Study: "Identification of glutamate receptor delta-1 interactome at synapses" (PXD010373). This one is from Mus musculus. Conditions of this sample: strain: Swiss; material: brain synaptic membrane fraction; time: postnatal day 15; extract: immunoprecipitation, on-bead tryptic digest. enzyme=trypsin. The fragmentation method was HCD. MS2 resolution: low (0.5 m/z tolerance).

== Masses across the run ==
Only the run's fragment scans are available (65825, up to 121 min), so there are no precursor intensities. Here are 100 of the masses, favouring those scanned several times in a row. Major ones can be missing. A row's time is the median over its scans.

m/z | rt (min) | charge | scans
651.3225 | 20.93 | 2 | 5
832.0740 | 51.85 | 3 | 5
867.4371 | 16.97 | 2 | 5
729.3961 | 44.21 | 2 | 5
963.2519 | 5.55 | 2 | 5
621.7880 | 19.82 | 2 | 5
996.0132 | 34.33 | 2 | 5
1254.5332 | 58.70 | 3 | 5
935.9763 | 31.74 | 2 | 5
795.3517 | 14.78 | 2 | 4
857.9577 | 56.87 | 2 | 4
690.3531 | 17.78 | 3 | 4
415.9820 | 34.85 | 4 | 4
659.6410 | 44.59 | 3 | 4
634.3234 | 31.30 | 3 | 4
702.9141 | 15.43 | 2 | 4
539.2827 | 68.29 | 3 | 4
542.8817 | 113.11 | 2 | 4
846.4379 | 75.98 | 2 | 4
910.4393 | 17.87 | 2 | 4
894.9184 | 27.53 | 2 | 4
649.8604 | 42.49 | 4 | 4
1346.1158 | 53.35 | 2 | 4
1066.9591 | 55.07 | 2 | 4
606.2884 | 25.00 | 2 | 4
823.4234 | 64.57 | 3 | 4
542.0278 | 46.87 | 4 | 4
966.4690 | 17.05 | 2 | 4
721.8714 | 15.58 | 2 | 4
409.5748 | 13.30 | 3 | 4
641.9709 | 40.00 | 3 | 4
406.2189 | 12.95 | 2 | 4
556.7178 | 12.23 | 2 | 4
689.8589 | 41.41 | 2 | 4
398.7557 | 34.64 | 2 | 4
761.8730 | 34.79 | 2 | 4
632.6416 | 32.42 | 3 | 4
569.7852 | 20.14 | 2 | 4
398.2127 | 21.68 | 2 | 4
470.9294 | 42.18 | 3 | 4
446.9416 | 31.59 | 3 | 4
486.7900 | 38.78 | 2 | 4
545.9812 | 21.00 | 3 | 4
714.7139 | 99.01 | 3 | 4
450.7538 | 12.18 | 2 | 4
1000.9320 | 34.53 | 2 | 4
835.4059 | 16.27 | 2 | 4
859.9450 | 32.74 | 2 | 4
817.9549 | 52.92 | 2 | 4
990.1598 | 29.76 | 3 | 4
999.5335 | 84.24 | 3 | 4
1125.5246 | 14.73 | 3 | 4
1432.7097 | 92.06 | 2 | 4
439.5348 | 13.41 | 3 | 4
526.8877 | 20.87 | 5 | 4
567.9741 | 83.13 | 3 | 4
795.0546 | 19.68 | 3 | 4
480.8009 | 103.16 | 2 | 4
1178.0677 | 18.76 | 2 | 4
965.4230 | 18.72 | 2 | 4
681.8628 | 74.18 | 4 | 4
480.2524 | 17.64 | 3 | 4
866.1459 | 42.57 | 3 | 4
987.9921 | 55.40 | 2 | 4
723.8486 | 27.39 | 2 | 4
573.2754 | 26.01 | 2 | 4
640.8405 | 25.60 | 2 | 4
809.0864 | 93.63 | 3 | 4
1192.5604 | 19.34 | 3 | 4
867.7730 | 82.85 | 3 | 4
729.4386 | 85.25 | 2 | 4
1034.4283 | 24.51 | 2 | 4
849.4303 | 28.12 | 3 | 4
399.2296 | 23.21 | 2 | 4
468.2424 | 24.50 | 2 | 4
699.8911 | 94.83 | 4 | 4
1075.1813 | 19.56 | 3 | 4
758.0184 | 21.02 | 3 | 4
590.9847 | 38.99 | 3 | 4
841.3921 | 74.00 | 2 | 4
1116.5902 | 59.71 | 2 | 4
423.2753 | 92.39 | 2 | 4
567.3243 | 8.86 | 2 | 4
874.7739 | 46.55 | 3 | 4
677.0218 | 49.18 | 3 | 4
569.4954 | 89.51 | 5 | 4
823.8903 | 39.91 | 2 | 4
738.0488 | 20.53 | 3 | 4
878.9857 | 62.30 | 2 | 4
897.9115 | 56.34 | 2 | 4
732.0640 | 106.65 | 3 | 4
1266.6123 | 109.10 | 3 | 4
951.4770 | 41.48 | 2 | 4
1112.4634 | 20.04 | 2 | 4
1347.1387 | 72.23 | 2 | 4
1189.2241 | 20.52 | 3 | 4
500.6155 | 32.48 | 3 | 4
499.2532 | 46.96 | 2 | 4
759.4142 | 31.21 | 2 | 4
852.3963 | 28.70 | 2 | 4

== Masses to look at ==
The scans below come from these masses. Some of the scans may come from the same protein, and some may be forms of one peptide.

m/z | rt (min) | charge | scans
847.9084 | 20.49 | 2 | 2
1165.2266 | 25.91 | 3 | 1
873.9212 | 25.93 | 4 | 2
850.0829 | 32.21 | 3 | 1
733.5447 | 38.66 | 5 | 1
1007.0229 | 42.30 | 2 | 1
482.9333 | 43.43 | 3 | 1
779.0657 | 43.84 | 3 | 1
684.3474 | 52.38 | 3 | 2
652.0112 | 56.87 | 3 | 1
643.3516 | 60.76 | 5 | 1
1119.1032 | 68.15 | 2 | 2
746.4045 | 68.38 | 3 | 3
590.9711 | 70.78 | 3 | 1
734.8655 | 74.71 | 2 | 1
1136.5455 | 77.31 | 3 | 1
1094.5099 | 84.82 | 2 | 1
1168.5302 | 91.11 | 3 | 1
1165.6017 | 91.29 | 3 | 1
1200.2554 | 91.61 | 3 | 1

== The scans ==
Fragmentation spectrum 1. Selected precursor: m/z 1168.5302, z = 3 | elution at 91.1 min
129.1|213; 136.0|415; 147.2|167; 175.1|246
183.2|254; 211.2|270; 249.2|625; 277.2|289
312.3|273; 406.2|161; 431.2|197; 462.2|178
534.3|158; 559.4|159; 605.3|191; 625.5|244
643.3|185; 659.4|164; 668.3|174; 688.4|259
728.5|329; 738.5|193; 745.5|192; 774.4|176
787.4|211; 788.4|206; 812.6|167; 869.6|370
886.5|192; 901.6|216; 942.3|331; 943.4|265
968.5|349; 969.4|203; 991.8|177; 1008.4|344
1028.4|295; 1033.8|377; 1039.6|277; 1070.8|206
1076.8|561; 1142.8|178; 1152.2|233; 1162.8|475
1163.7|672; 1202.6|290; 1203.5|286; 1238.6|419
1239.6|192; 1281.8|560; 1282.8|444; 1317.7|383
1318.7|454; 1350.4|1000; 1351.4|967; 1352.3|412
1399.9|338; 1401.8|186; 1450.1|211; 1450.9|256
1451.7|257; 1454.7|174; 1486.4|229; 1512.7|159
Peaks accounted for:
- y1 +R, 175.1
- y3 +TW, 462.2
- y4 +Y, 625.5
- y5 +L, 738.5
- y6 +M, 869.6
- y7 +V, 968.5
- y8 +A, 1039.6
- y9 +Y, 1202.6
- y10 +D, 1317.7
- y10^2+, 659.4
- y11 +H, 1454.7
- y15^2+, 942.3
- y21^2+, 1281.8
- y22^2+ +H, 1350.4
- y23^2+ +V, 1399.9
- y24^2+ +T, 1450.1
- y26^3+ +QA, 1033.8
- y27^3+ +E, 1076.8
- b2 +YI, 277.2
- b3 +E, 406.2
- b4 +Q, 534.3
- b5 +A, 605.3
- b6-H2O, 688.4
- b7-H2O, 787.4
- b20-H2O^2+, 1142.8
- b26-H2O^2+, 1512.7
- a2, 249.2
- p-H2O^3+, 1162.8
- immonium Y, 136.0
- y7 isotope, 969.4
Assignment: YIEQATVHSSMNEMLEEGHDYAVMLYTWR
Estimated probability: 99%
Other candidates: none
From: Cytoplasmic FMR1-interacting protein 2 (Cyfip2, Q5SQX6)

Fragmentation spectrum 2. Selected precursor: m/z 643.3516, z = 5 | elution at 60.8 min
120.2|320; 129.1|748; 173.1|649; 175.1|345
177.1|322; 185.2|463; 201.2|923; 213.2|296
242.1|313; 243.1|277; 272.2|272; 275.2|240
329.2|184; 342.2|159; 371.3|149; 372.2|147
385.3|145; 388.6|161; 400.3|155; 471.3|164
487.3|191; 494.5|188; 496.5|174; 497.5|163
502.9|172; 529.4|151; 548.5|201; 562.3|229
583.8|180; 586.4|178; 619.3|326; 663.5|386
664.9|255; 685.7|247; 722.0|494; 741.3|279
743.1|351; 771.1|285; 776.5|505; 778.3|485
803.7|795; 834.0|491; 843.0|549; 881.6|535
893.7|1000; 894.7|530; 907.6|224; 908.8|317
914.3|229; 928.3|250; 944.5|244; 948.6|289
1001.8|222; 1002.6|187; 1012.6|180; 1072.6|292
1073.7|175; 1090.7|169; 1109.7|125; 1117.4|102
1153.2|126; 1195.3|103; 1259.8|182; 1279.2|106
Peaks accounted for:
- y1 +R, 175.1
- y2 +P, 272.2
- y3 +K, 400.3
- y4 +S, 487.3
- y5 +V, 586.4
- y6 +V, 685.7
- y10^2+, 548.5
- y11^2+ +A, 583.8
- y15^2+, 776.5
- y19^2+, 948.6
- y20^2+ +K, 1012.6
- y22^2+ +GV, 1090.7
- y28^3+, 893.7
- b2 +AG, 129.1
- b3 +I, 242.1
- b4 +S, 329.2
- b28^3+, 843.0
- b30^3+ +VV, 908.8
- a7, 562.3
- y24^3+ or b10, 803.7
- immonium F, 120.2
Assignment: AGISGFGGGVVEGVKGSLSGLSQATHTAVVSKPR via the M+2 peak
Estimated probability: 99%
Other candidates: none
From: Transmembrane and coiled-coil domains protein 2 (Tmcc2, Q80W04)

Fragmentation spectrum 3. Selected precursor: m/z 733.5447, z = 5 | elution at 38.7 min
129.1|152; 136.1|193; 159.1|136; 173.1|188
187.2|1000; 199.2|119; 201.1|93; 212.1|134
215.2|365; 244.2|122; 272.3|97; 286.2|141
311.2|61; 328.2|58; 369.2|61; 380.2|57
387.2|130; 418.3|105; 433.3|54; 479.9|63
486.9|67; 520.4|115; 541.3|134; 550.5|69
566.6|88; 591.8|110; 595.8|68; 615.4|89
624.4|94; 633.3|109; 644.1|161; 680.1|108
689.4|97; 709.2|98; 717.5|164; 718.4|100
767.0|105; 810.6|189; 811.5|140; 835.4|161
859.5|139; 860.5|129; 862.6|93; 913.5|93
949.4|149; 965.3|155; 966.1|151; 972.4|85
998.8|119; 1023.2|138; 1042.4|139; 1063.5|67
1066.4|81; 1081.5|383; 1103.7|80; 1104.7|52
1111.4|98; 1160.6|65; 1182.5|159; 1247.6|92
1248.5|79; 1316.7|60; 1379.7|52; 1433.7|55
Peaks accounted for: none
Assignment: unidentified

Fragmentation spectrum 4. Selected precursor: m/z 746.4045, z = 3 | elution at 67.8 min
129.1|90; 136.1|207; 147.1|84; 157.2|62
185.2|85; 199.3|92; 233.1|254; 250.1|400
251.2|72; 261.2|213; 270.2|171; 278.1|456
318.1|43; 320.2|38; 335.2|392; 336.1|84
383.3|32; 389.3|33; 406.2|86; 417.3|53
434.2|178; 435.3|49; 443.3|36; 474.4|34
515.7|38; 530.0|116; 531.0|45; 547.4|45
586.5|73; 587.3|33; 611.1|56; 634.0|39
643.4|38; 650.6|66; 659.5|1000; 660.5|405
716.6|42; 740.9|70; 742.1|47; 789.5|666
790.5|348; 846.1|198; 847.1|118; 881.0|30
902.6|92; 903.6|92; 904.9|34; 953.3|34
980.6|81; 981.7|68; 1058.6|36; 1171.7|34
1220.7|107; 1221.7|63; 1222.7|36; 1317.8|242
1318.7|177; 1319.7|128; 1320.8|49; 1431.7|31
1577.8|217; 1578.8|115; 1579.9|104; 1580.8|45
Peaks accounted for:
- y1 +K, 147.1
- y4 +TLL, 474.4
- y10, 1220.7
- y10^2+, 611.1
- y11 +P, 1317.8
- y11^2+, 659.5
- y12^2+ +Y, 740.9
- y13 +P, 1577.8
- y13^2+, 789.5
- y14^2+ +I, 846.1
- y15^2+ +I, 902.6
- b2 +NY, 278.1
- b3 +G, 335.2
- b4 +V, 434.2
- b5 +I, 547.4
- y1-H2O, 129.1
- b2-NH3, 261.2
- b3-NH3, 318.1
- b4-NH3, 417.3
- b6-NH3, 643.4
- a2, 250.1
- a4, 406.2
- y17^2+ or b17-H2O^2+, 980.6
- immonium Y, 136.1
- b4 isotope, 435.3
- y10 isotope, 1221.7
- y11 isotope, 1318.7
- y13 isotope, 1578.8
Assignment: NYGVIIPYPPSNRYETLLK
Estimated probability: 99%
Other candidates: none
From: Cytoplasmic FMR1-interacting protein 2 (Cyfip2, Q5SQX6)

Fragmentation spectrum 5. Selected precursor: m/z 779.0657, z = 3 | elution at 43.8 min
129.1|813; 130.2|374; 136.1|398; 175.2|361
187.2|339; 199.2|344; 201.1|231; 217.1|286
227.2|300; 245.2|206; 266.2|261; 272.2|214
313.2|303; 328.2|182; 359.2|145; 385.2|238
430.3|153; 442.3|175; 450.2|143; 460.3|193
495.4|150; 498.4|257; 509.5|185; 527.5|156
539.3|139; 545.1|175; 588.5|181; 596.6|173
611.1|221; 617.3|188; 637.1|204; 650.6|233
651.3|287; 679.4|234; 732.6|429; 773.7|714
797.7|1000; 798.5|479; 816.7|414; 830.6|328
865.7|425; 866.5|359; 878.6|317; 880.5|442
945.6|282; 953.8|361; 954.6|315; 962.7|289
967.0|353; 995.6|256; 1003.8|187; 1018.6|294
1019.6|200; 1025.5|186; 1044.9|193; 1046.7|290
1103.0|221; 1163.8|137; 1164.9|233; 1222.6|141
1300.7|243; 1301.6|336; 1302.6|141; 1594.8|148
Peaks accounted for:
- y1 +R, 175.2
- y4 +WKQ, 617.3
- y8^2+, 545.1
- y10 +PD, 1300.7
- y10^2+, 651.3
- y13^2+ +PPV, 797.7
- y16^2+ +PSK, 953.8
- b5, 527.5
- b3-NH3, 266.2
- b10-H2O^2+, 509.5
- b4 or y6^2+, 430.3
Assignment: QGPFPSKPPVPDNDEIWKQR
Estimated probability: 90%
Other candidates: none
From: Protein PRRC2C (Prrc2c, Q3TLH4)

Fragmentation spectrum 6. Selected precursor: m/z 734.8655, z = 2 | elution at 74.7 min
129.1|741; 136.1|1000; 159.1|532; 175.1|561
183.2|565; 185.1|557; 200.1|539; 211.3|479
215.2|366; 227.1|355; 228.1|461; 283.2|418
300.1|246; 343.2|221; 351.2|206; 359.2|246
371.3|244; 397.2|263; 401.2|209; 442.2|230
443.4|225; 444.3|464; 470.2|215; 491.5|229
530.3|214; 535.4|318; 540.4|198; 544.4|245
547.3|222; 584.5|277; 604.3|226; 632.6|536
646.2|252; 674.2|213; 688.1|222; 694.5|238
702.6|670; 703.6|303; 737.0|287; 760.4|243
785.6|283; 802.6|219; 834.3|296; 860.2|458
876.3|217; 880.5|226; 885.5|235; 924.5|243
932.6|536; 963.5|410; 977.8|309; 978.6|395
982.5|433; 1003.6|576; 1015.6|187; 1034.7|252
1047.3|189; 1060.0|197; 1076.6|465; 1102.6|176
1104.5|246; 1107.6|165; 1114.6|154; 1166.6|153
Peaks accounted for:
- y1 +R, 175.1
- y7, 978.6
- b2 +KA, 200.1
- b4 +YK, 491.5
- b8, 1003.6
- b2-NH3, 183.2
- b9-NH3, 1114.6
- immonium Y, 136.1
Assignment: KAYKYAYDQYR
Estimated probability: 35%
Other candidates: none
From: C1GALT1-specific chaperone 1 (C1galt1c1, Q9JMG2), if the peptide is right

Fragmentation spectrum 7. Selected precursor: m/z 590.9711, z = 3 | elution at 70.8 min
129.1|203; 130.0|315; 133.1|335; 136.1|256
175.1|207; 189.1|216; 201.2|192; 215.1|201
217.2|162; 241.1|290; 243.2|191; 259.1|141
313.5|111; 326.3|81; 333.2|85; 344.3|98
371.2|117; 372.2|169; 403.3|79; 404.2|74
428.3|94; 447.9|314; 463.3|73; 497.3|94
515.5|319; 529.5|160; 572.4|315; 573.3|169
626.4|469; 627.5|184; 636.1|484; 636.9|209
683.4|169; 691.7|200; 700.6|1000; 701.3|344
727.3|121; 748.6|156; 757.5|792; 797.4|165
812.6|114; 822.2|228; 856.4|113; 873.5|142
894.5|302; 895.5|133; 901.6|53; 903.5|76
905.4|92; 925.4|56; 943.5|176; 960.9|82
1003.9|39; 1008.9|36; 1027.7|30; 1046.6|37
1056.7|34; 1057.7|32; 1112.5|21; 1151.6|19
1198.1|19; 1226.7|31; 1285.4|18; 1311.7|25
Peaks accounted for:
- y1 +R, 175.1
- y5, 572.4
- y11^2+, 636.1
- y12^2+ +E, 701.3
- y13^2+ +L, 757.5
- y14^2+ +E, 822.2
- b3 +QEL, 371.2
- b6^2+ +EQD, 372.2
- y6-NH3, 683.4
- y13-H2O^2+, 748.6
- b2-NH3, 241.1
- b8-NH3, 925.4
Assignment: QELEQDAKEQLGNLR
Estimated probability: 98%
Other candidates: none
From: Nesprin-2 (Syne2, Q6ZWQ0)

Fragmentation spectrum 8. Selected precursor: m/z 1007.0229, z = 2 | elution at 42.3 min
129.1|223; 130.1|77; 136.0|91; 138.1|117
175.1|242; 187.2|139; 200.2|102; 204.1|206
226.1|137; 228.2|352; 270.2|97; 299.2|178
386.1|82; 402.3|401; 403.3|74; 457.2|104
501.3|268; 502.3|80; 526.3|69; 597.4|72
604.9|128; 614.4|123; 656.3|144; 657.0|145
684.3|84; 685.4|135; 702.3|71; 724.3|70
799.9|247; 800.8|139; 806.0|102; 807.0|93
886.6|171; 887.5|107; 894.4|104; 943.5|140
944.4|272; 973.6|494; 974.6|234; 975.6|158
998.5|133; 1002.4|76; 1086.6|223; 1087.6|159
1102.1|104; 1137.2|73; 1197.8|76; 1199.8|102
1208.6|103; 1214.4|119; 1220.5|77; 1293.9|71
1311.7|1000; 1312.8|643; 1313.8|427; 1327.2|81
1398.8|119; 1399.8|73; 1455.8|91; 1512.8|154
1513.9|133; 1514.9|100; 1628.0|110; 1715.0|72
Peaks accounted for:
- y1 +R, 175.1
- y3 +QV, 402.3
- y5 +LV, 614.4
- y8 +SNA, 886.6
- y9 +S, 973.6
- y10 +L, 1086.6
- y12 +PQ, 1311.7
- y13 +S, 1398.8
- y14 +G, 1455.8
- y15 +G, 1512.8
- y16 +D, 1628.0
- y17 +S, 1715.0
- b2 +VQ, 228.2
- b3 +A, 299.2
- b4 +S, 386.1
- b8, 702.3
- y11-NH3, 1197.8
- y12-H2O, 1293.9
- b8-H2O, 684.3
- a2, 200.2
- b5 or y4, 501.3
- b8-NH3 or y6, 685.4
- y3 isotope, 403.3
- y8 isotope, 887.5
- y9 isotope, 974.6
- y10 isotope, 1087.6
- y12 isotope, 1312.8
- y13 isotope, 1399.8
- y15 isotope, 1513.9
Assignment: VQASDGGSPQLSSNALVQVR
Estimated probability: 99%
Other candidates: none
From: Protocadherin-8 (Pcdh8, Q7TSK3)

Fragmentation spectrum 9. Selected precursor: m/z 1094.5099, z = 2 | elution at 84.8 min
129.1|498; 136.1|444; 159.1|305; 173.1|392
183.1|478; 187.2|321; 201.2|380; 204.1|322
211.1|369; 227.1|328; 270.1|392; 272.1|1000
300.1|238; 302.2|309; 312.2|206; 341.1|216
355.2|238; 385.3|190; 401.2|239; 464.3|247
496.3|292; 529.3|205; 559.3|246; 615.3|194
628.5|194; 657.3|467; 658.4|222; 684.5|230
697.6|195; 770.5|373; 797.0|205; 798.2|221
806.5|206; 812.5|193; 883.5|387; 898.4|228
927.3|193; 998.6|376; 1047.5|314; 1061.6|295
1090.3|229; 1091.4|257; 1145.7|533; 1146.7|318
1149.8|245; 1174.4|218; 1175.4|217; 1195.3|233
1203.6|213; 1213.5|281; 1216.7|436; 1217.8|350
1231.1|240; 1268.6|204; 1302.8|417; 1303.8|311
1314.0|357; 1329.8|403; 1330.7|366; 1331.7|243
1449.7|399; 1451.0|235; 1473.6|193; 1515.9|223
Peaks accounted for:
- y2 +PR, 272.1
- y3 +E, 401.2
- y4 +Q, 529.3
- y5 +Q, 657.3
- y6 +L, 770.5
- y7 +L, 883.5
- y8 +D, 998.6
- y9 +F, 1145.7
- y10 +A, 1216.7
- y11 +L, 1329.8
- y13 +GE, 1515.9
- b2 +DA, 187.2
- b3 +D, 302.2
- b6 +EGA, 559.3
- a2, 159.1
- y5 isotope, 658.4
- y9 isotope, 1146.7
- y10 isotope, 1217.8
- y11 isotope, 1330.7
Assignment: DADEGANGELAFDLLQQEPR
Estimated probability: 99%
Other candidates: none
From: Protocadherin-8 (Pcdh8, Q7TSK3)

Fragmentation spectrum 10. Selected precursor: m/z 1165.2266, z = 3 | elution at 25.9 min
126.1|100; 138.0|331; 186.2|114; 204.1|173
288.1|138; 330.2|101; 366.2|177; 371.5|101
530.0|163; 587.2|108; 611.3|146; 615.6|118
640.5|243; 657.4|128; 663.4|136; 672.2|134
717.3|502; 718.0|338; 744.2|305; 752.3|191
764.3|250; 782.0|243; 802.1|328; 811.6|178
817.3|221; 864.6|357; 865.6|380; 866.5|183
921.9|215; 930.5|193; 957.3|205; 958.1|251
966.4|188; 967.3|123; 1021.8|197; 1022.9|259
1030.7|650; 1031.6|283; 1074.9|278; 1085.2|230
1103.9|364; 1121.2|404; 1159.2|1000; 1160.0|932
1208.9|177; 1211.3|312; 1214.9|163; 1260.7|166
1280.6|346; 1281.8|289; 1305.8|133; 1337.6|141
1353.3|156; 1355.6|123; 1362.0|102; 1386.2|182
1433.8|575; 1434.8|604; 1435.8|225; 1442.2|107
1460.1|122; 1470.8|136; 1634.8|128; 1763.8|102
Peaks accounted for:
- y5, 611.3
- y7 +PR, 864.6
- y11, 1208.9
- y12 +E, 1337.6
- y13 +P, 1434.8
- y13^2+, 718.0
- y15 +AE, 1634.8
- y16 +E, 1763.8
- b7, 817.3
- b13^2+, 752.3
- b14^2+ +V, 802.1
- b17^2+ +QEA, 966.4
- b18^2+ +E, 1030.7
- b26^2+, 1442.2
- b17-H2O^2+, 957.3
- b18-H2O^2+, 1021.8
- b16^2+ or y25-H2O^3+, 930.5
- p-H2O^3+, 1159.2
- y13 isotope, 1435.8
Assignment: QDSNRSEKETTQVVQEAEPESGAQ(+0.98)PRPGYFK
Estimated probability: 50%
Other candidates: QDSNRSEKETTQVVQEAEPESGAQPRPGYFK via the M+1 peak, probability 40%
The 1 Da shift has two readings: isotope or deamidation.
From: Protein PRRC2C (Prrc2c, Q3TLH4)

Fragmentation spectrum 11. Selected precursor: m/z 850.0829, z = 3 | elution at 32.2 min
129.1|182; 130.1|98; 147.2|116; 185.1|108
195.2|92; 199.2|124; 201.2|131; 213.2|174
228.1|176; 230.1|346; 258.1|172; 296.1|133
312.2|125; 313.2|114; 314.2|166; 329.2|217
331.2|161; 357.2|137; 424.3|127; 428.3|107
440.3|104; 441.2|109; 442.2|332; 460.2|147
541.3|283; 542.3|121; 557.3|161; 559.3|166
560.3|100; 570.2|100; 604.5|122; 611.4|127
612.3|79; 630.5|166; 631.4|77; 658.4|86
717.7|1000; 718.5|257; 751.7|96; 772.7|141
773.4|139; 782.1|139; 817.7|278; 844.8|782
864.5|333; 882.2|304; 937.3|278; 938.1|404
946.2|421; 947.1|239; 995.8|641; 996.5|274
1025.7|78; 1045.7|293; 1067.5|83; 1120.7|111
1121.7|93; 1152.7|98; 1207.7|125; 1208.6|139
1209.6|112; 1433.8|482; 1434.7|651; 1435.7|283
Peaks accounted for:
- y1 +K, 147.2
- y5, 611.4
- y7 +PR, 864.5
- y10 +GAQ, 1120.7
- y11 +S, 1207.7
- y11^2+, 604.5
- y13 +PE, 1433.8
- y13^2+, 717.7
- y14^2+ +E, 782.1
- y15^2+ +A, 817.7
- y16^2+ +E, 882.2
- y17^2+ +Q, 946.2
- y18^2+ +V, 995.8
- b4, 460.2
- b5 +V, 559.3
- b6 +V, 658.4
- y1-H2O, 129.1
- b2-H2O, 213.2
- b3-H2O, 314.2
- b4-H2O, 442.2
- b5-H2O, 541.3
- b5-H2O isotope, 542.3
- y10 isotope, 1121.7
Assignment: ETTQVVQEAEPESGAQPRPGYFK
Estimated probability: 99%
Other candidates: none
From: Protein PRRC2C (Prrc2c, Q3TLH4)

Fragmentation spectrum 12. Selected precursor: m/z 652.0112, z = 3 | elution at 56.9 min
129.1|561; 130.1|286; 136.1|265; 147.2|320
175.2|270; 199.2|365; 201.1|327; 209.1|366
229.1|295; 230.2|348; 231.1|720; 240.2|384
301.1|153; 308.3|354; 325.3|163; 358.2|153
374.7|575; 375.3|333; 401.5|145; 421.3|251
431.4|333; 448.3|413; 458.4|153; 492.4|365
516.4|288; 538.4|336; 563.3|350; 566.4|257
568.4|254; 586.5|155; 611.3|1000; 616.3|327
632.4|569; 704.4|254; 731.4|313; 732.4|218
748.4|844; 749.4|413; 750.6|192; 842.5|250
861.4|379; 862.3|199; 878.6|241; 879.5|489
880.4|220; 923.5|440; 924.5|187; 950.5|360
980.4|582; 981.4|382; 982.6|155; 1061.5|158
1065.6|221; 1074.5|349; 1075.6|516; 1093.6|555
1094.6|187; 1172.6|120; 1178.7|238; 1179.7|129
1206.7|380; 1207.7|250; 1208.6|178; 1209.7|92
Peaks accounted for:
- y1 +R, 175.2
- y4 +ATT, 448.3
- y5 +Y, 611.3
- y6 +H, 748.4
- y6^2+, 374.7
- y7 +L, 861.4
- y7^2+, 431.4
- y9^2+ +GI, 516.4
- b4, 566.4
- b7 +LED, 923.5
- b8 +G, 980.4
- b9 +I, 1093.6
- b10 +L, 1206.7
- a1, 129.1
- immonium Y, 136.1
- y6 isotope, 749.4
- y7 isotope, 862.3
- b7 isotope, 924.5
- b8 isotope, 981.4
- b9 isotope, 1094.6
- b10 isotope, 1207.7
Assignment: RYFVLEDGILHYATTR
Estimated probability: 99%
Other candidates: none
From: Oxysterol-binding protein (Osbpl7, A2A716)

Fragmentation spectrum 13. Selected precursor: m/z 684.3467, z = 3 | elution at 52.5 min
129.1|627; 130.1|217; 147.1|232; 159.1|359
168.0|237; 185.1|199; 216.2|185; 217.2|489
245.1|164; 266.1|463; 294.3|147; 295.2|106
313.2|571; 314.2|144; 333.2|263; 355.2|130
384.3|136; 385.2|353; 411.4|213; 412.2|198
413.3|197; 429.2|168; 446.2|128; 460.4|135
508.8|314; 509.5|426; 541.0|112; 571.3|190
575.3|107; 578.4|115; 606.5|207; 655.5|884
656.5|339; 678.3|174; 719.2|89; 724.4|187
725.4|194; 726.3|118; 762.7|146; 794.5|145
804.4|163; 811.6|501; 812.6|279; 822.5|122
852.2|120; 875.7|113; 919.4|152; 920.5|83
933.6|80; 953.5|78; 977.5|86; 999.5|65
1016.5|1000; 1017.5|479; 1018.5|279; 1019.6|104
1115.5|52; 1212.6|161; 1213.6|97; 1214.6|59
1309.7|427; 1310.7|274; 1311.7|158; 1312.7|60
Against scan 5, the neutral mass is about 284.16 Da lighter. Shifted by that mass, divided by the ion's charge: that scan's y4 to 333.2 (y2 here), y10 to 1016.5 (y8 here), y10^2+ to 508.8 (y8^2+ here), y13^2+ to 655.5 (y11^2+ here), y16^2+ to 811.6 (y14^2+ here).
Peaks accounted for:
- y1 +K, 147.1
- y2 +W, 333.2
- y3 +I, 446.2
- y4 +E, 575.3
- y6 +ND, 804.4
- y7 +D, 919.4
- y8 +P, 1016.5
- y8^2+, 508.8
- y9 +V, 1115.5
- y10 +P, 1212.6
- y11 +P, 1309.7
- y11^2+, 655.5
- y12^2+ +K, 719.2
- y13^2+ +S, 762.7
- y14^2+ +P, 811.6
- y16^2+ +PF, 933.6
- y1-H2O, 129.1
- y3-NH3, 429.2
- y8-NH3, 999.5
- b2-H2O, 168.0
- b3-NH3, 266.1
- b7-H2O, 724.4
- b7-NH3, 725.4
- b8-NH3, 822.5
- b15-H2O^2+, 794.5
- p-H2O^3+, 678.3
- immonium W, 159.1
- b7-NH3 isotope, 726.3
- y7 isotope, 920.5
- y8 isotope, 1017.5
- y10 isotope, 1213.6
- y11 isotope, 1310.7
Assignment: QGPFPSKPPVPDNDEIWK
Estimated probability: 99%
Other candidates: none
From: Protein PRRC2C (Prrc2c, Q3TLH4)

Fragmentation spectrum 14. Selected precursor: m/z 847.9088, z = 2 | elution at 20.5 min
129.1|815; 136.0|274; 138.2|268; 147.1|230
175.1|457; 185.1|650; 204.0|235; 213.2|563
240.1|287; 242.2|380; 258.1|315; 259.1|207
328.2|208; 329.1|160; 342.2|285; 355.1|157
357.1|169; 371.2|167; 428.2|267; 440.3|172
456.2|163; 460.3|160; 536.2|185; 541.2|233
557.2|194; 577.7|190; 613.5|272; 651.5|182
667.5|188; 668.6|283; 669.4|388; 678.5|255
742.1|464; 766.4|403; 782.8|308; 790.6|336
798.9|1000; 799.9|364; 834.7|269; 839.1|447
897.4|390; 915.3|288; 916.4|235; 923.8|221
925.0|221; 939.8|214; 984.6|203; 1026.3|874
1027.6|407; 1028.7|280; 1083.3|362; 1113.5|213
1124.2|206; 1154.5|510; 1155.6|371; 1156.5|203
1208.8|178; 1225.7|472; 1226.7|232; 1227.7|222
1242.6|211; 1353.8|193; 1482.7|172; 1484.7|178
Peaks accounted for:
- y1 +R, 175.1
- y4 +TME, 536.2
- y6 +TE, 766.4
- y7 +M, 897.4
- y8 +E, 1026.3
- y9 +K, 1154.5
- y9^2+, 577.7
- y10 +A, 1225.7
- y10^2+, 613.5
- y12 +EQ, 1482.7
- y12^2+, 742.1
- b2 +IV, 213.2
- b3 +E, 342.2
- b6 +QAK, 669.4
- y7-H2O^2+, 440.3
- b6-H2O, 651.5
- b11-H2O, 1242.6
- a2, 185.1
- p-H2O^2+, 839.1
- y9 isotope, 1155.6
- y10 isotope, 1226.7
Assignment: IVEQAKEMTETMER
Estimated probability: 99%
Other candidates: none
From: Unconventional myosin-Va (Myo5a, Q99104)

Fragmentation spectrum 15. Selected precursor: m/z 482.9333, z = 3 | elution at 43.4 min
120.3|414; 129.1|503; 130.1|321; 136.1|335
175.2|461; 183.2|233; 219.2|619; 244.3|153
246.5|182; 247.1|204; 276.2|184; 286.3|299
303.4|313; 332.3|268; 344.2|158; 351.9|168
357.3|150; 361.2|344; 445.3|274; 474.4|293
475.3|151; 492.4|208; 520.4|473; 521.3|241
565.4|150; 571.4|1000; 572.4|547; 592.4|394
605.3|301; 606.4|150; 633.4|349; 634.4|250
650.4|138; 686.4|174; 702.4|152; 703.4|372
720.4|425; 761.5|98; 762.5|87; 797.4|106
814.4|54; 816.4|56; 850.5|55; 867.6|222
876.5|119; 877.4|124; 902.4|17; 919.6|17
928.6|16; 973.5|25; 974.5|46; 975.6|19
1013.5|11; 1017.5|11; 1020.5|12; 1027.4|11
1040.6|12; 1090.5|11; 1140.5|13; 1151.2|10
Peaks accounted for:
- y1 +R, 175.2
- y2 +W, 361.2
- y3 +I, 474.4
- y4 +P, 571.4
- y4^2+, 286.3
- y5 +D, 686.4
- y6 +Q, 814.4
- y10^3+, 445.3
- b3 +IRS, 357.3
- b4 +Y, 520.4
- b5 +L, 633.4
- b6 +Q, 761.5
- b7 +D, 876.5
- b8 +P, 973.5
- y6-NH3, 797.4
- immonium Y, 136.1
Assignment: IRSYLQDPIWR
Estimated probability: 99%
Other candidates: none
From: Cytoplasmic FMR1-interacting protein 2 (Cyfip2, Q5SQX6)

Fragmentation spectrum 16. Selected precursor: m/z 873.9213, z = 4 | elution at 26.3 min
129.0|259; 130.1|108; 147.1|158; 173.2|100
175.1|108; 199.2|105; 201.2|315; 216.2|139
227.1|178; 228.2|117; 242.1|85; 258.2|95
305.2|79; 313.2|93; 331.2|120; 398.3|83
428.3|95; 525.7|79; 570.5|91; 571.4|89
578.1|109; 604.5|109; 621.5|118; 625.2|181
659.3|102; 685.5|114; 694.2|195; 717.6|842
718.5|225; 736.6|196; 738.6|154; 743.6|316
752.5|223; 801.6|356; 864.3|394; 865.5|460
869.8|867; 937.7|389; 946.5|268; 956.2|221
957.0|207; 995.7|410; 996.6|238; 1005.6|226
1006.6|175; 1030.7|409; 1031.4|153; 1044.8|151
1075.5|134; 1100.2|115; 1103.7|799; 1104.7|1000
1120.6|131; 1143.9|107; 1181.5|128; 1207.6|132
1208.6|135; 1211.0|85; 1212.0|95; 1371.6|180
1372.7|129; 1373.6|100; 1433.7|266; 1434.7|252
Relative to scan 11, this peptide measures about 944.43 Da heavier. The peaks in common include scan 11's y1, y7, y10, y11, y11^2+, y13, y13^2+ and y18^2+.
Peaks accounted for:
- y1 +K, 147.1
- y7, 864.3
- y10 +GAQ, 1120.6
- y11 +S, 1207.6
- y11^2+, 604.5
- y13 +PE, 1433.7
- y13^2+, 717.6
- y18^2+, 995.7
- b3 +QDS, 331.2
- b13^2+, 752.5
- b18^2+, 1030.7
- b20^2+ +PE, 1143.9
- y1-H2O, 129.0
- y20-H2O^2+, 1100.2
- b2-NH3, 227.1
- b3-H2O, 313.2
- a2, 216.2
- p-H2O^4+, 869.8
- y13 isotope, 1434.7
Assignment: QDSNRSEKETTQVVQEAEPESGAQPRPGYFK
Estimated probability: 90%
Other candidates: none
From: Protein PRRC2C (Prrc2c, Q3TLH4)

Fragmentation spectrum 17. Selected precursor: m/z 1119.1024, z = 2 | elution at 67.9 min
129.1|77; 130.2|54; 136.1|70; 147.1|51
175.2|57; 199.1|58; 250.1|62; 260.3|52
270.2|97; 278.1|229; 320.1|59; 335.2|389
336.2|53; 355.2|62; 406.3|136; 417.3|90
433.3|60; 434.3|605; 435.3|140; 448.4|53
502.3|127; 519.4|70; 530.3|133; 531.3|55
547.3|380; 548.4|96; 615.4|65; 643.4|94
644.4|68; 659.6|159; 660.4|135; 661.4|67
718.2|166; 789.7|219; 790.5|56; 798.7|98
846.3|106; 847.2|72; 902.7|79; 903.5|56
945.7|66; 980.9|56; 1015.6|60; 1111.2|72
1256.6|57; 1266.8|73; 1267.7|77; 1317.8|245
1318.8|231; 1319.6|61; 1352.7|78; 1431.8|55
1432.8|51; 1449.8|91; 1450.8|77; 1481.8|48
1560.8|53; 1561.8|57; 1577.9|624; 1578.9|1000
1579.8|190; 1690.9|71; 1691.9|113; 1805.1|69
Same neutral mass as scan 4, at another charge and at about the same time. Shared peaks include scan 4's b5, y1, y11, y11^2+, y13, y13^2+, y14^2+ and y15^2+.
Peaks accounted for:
- y1 +K, 147.1
- y2 +L, 260.3
- y11, 1317.8
- y11^2+, 659.6
- y13 +PY, 1577.9
- y13^2+, 789.7
- y14 +I, 1690.9
- y14^2+, 846.3
- y15^2+ +I, 902.7
- b2 +NY, 278.1
- b3 +G, 335.2
- b4 +V, 434.3
- b5 +I, 547.3
- y1-H2O, 129.1
- y13-NH3, 1560.8
- b4-NH3, 417.3
- b5-NH3, 530.3
- b6-NH3, 643.4
- b8-NH3, 903.5
- a2, 250.1
- a4, 406.3
- a5, 519.4
- immonium Y, 136.1
- b4 isotope, 435.3
- b5-NH3 isotope, 531.3
- b5 isotope, 548.4
- y11 isotope, 1318.8
- y13-NH3 isotope, 1561.8
Assignment: NYGVIIPYPPSNRYETLLK
Estimated probability: 90%
Other candidates: none
From: Cytoplasmic FMR1-interacting protein 2 (Cyfip2, Q5SQX6)

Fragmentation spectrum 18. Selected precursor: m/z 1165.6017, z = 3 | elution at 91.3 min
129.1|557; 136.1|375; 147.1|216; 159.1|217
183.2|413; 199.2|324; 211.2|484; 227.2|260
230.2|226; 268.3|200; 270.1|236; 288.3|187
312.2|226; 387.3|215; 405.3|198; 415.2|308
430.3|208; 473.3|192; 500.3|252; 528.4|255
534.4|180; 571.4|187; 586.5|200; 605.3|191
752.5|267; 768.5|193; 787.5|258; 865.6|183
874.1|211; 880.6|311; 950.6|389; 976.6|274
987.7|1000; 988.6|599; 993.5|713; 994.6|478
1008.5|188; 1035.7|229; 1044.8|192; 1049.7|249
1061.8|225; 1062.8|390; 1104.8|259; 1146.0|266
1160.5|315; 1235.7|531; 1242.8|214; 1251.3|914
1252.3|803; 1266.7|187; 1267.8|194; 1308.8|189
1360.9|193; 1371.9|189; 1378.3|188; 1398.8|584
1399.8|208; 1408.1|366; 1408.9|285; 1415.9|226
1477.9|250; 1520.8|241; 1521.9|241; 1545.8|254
Peaks accounted for:
- y1 +K, 147.1
- y4 +SGN, 405.3
- y5 +E, 534.4
- y6 +A, 605.3
- y8 +LF, 865.6
- y14, 1477.9
- y19^2+, 987.7
- y24^2+, 1251.3
- b8, 880.6
- b9 +I, 993.5
- b13, 1408.1
- b14 +I, 1520.8
- y4-H2O, 387.3
- b2-H2O, 199.2
- b5-H2O, 500.3
- b9-NH3, 976.6
- y7 or b7, 752.5
- y26^2+ or b26^2+, 1371.9
- b9 isotope, 994.6
- b13 isotope, 1408.9
- b14 isotope, 1521.9
Assignment: TDEATFSKIPIGFIPLGQTSSLSHTLFAESGNK via the M+1 peak
Estimated probability: 90%
Other candidates: none
From: Acylglycerol kinase, mitochondrial (Agk, Q9ESW4)

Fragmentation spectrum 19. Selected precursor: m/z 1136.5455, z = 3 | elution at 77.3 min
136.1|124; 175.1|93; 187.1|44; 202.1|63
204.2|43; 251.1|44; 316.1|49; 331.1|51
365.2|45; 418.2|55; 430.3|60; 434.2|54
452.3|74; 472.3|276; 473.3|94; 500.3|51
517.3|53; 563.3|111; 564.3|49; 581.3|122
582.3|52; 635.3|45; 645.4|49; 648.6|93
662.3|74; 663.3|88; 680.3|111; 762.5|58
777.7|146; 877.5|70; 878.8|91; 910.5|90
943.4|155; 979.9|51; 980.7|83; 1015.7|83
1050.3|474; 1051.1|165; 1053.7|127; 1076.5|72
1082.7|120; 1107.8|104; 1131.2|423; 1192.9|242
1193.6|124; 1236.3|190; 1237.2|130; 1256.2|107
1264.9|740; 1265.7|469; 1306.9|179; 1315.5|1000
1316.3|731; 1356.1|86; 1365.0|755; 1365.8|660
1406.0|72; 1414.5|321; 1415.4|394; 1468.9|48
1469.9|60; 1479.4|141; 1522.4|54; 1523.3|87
Peaks accounted for:
- y1 +R, 175.1
- y4 +LAL, 472.3
- y10^2+, 648.6
- y12^2+ +EE, 777.7
- y14^2+ +SD, 878.8
- y17^2+ +SQK, 1050.3
- y18^2+ +D, 1107.8
- y20^2+ +GL, 1192.9
- y21^2+ +S, 1236.3
- y22^2+ +G, 1264.9
- y23^2+ +T, 1315.5
- y24^2+ +V, 1365.0
- y24^3+, 910.5
- y25^2+ +V, 1414.5
- y25^3+, 943.4
- y27^2+ +SE, 1522.4
- b2 +YS, 251.1
- b3 +N, 365.2
- b4 +S, 452.3
- b5 +E, 581.3
- b6 +V, 680.3
- b26^2+, 1468.9
- y26-H2O^2+, 1469.9
- b4-H2O, 434.2
- b5-H2O, 563.3
- b6-H2O, 662.3
- b6-NH3, 663.3
- y24-NH3^2+ or y24-H2O^2+, 1356.1
- immonium Y, 136.1
- y4 isotope, 473.3
- b5 isotope, 582.3
Assignment: YSNSEVVTGSGLDSQKSDEEYRELFDLALR
Estimated probability: 99%
Other candidates: none
From: Cytoplasmic FMR1-interacting protein 2 (Cyfip2, Q5SQX6)

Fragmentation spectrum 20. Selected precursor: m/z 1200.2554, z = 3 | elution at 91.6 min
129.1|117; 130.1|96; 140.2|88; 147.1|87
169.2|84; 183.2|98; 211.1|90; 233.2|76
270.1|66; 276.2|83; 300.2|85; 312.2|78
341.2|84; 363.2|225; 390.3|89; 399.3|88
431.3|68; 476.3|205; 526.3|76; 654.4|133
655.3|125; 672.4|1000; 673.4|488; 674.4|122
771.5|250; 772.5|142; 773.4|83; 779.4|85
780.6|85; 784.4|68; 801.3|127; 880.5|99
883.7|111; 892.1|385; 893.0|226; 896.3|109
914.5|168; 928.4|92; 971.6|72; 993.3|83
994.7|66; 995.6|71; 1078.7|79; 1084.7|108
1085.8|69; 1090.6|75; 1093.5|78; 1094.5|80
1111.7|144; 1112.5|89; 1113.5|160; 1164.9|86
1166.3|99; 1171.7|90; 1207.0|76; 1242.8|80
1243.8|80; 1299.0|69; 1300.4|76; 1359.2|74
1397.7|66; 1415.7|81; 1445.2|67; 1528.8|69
Peaks accounted for:
- y1 +K, 147.1
- y2 +E, 276.2
- y3 +S, 363.2
- y4 +L, 476.3
- y6 +PV, 672.4
- y7 +V, 771.5
- y11, 1242.8
- y17^2+, 892.1
- b3 +NGQ, 300.2
- b8, 801.3
- b9 +I, 914.5
- b10 +G, 971.6
- b20^2+, 993.3
- y1-H2O, 129.1
- b8-NH3, 784.4
- y6-H2O or b7-H2O, 654.4
- y6 isotope, 673.4
- y7 isotope, 772.5
Assignment: NGQESGVEIGIDTIQFGAPASNGNENEVVPVLSEK
Estimated probability: 90%
Other candidates: none
From: Protein PRRC2C (Prrc2c, Q3TLH4)

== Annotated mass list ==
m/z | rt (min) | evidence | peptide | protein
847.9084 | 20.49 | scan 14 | IVEQAKEMTETMER | Myo5a
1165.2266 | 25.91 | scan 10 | QDSNRSEKETTQVVQEAEPESGAQ(+0.98)PRPGYFK (uncertain) | Prrc2c
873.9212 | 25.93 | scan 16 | QDSNRSEKETTQVVQEAEPESGAQPRPGYFK | Prrc2c
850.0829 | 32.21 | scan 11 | ETTQVVQEAEPESGAQPRPGYFK | Prrc2c
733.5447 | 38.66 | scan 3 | unknown | -
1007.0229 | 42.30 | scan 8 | VQASDGGSPQLSSNALVQVR | Pcdh8
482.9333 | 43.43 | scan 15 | IRSYLQDPIWR | Cyfip2
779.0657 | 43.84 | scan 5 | QGPFPSKPPVPDNDEIWKQR | Prrc2c
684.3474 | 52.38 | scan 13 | QGPFPSKPPVPDNDEIWK | Prrc2c
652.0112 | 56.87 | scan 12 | RYFVLEDGILHYATTR | Osbpl7
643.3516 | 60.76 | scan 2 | AGISGFGGGVVEGVKGSLSGLSQATHTAVVSKPR via the M+2 peak | Tmcc2
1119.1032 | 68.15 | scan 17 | NYGVIIPYPPSNRYETLLK | Cyfip2
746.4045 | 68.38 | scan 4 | NYGVIIPYPPSNRYETLLK | Cyfip2
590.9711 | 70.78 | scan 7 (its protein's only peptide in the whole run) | QELEQDAKEQLGNLR | Syne2 (rests on one peptide)
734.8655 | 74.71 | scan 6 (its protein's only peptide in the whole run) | KAYKYAYDQYR (only a guess) | C1galt1c1, if the peptide is right (rests on one peptide)
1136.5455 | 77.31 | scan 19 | YSNSEVVTGSGLDSQKSDEEYRELFDLALR | Cyfip2
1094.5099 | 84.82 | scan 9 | DADEGANGELAFDLLQQEPR | Pcdh8
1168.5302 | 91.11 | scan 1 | YIEQATVHSSMNEMLEEGHDYAVMLYTWR | Cyfip2
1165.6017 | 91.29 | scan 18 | TDEATFSKIPIGFIPLGQTSSLSHTLFAESGNK via the M+1 peak | Agk
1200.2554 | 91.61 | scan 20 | NGQESGVEIGIDTIQFGAPASNGNENEVVPVLSEK | Prrc2c

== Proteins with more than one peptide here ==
- Scans 1, 4, 15, 17 and 19: 4 peptides of Cytoplasmic FMR1-interacting protein 2 (Cyfip2, Q5SQX6). These scans cover residues 59-87, 366-395, 732-750 and 1099-1109 of its 1253 residues.
- Scans 5, 10, 11, 13, 16 and 20: 5 peptides of Protein PRRC2C (Prrc2c, Q3TLH4). These scans cover residues 430-449, 608-638 and 1993-2027 of its 2846 residues.
- Scans 8 and 9: 2 peptides of Protocadherin-8 (Pcdh8, Q7TSK3). These scans cover residues 579-598 and 640-659 of its 1070 residues.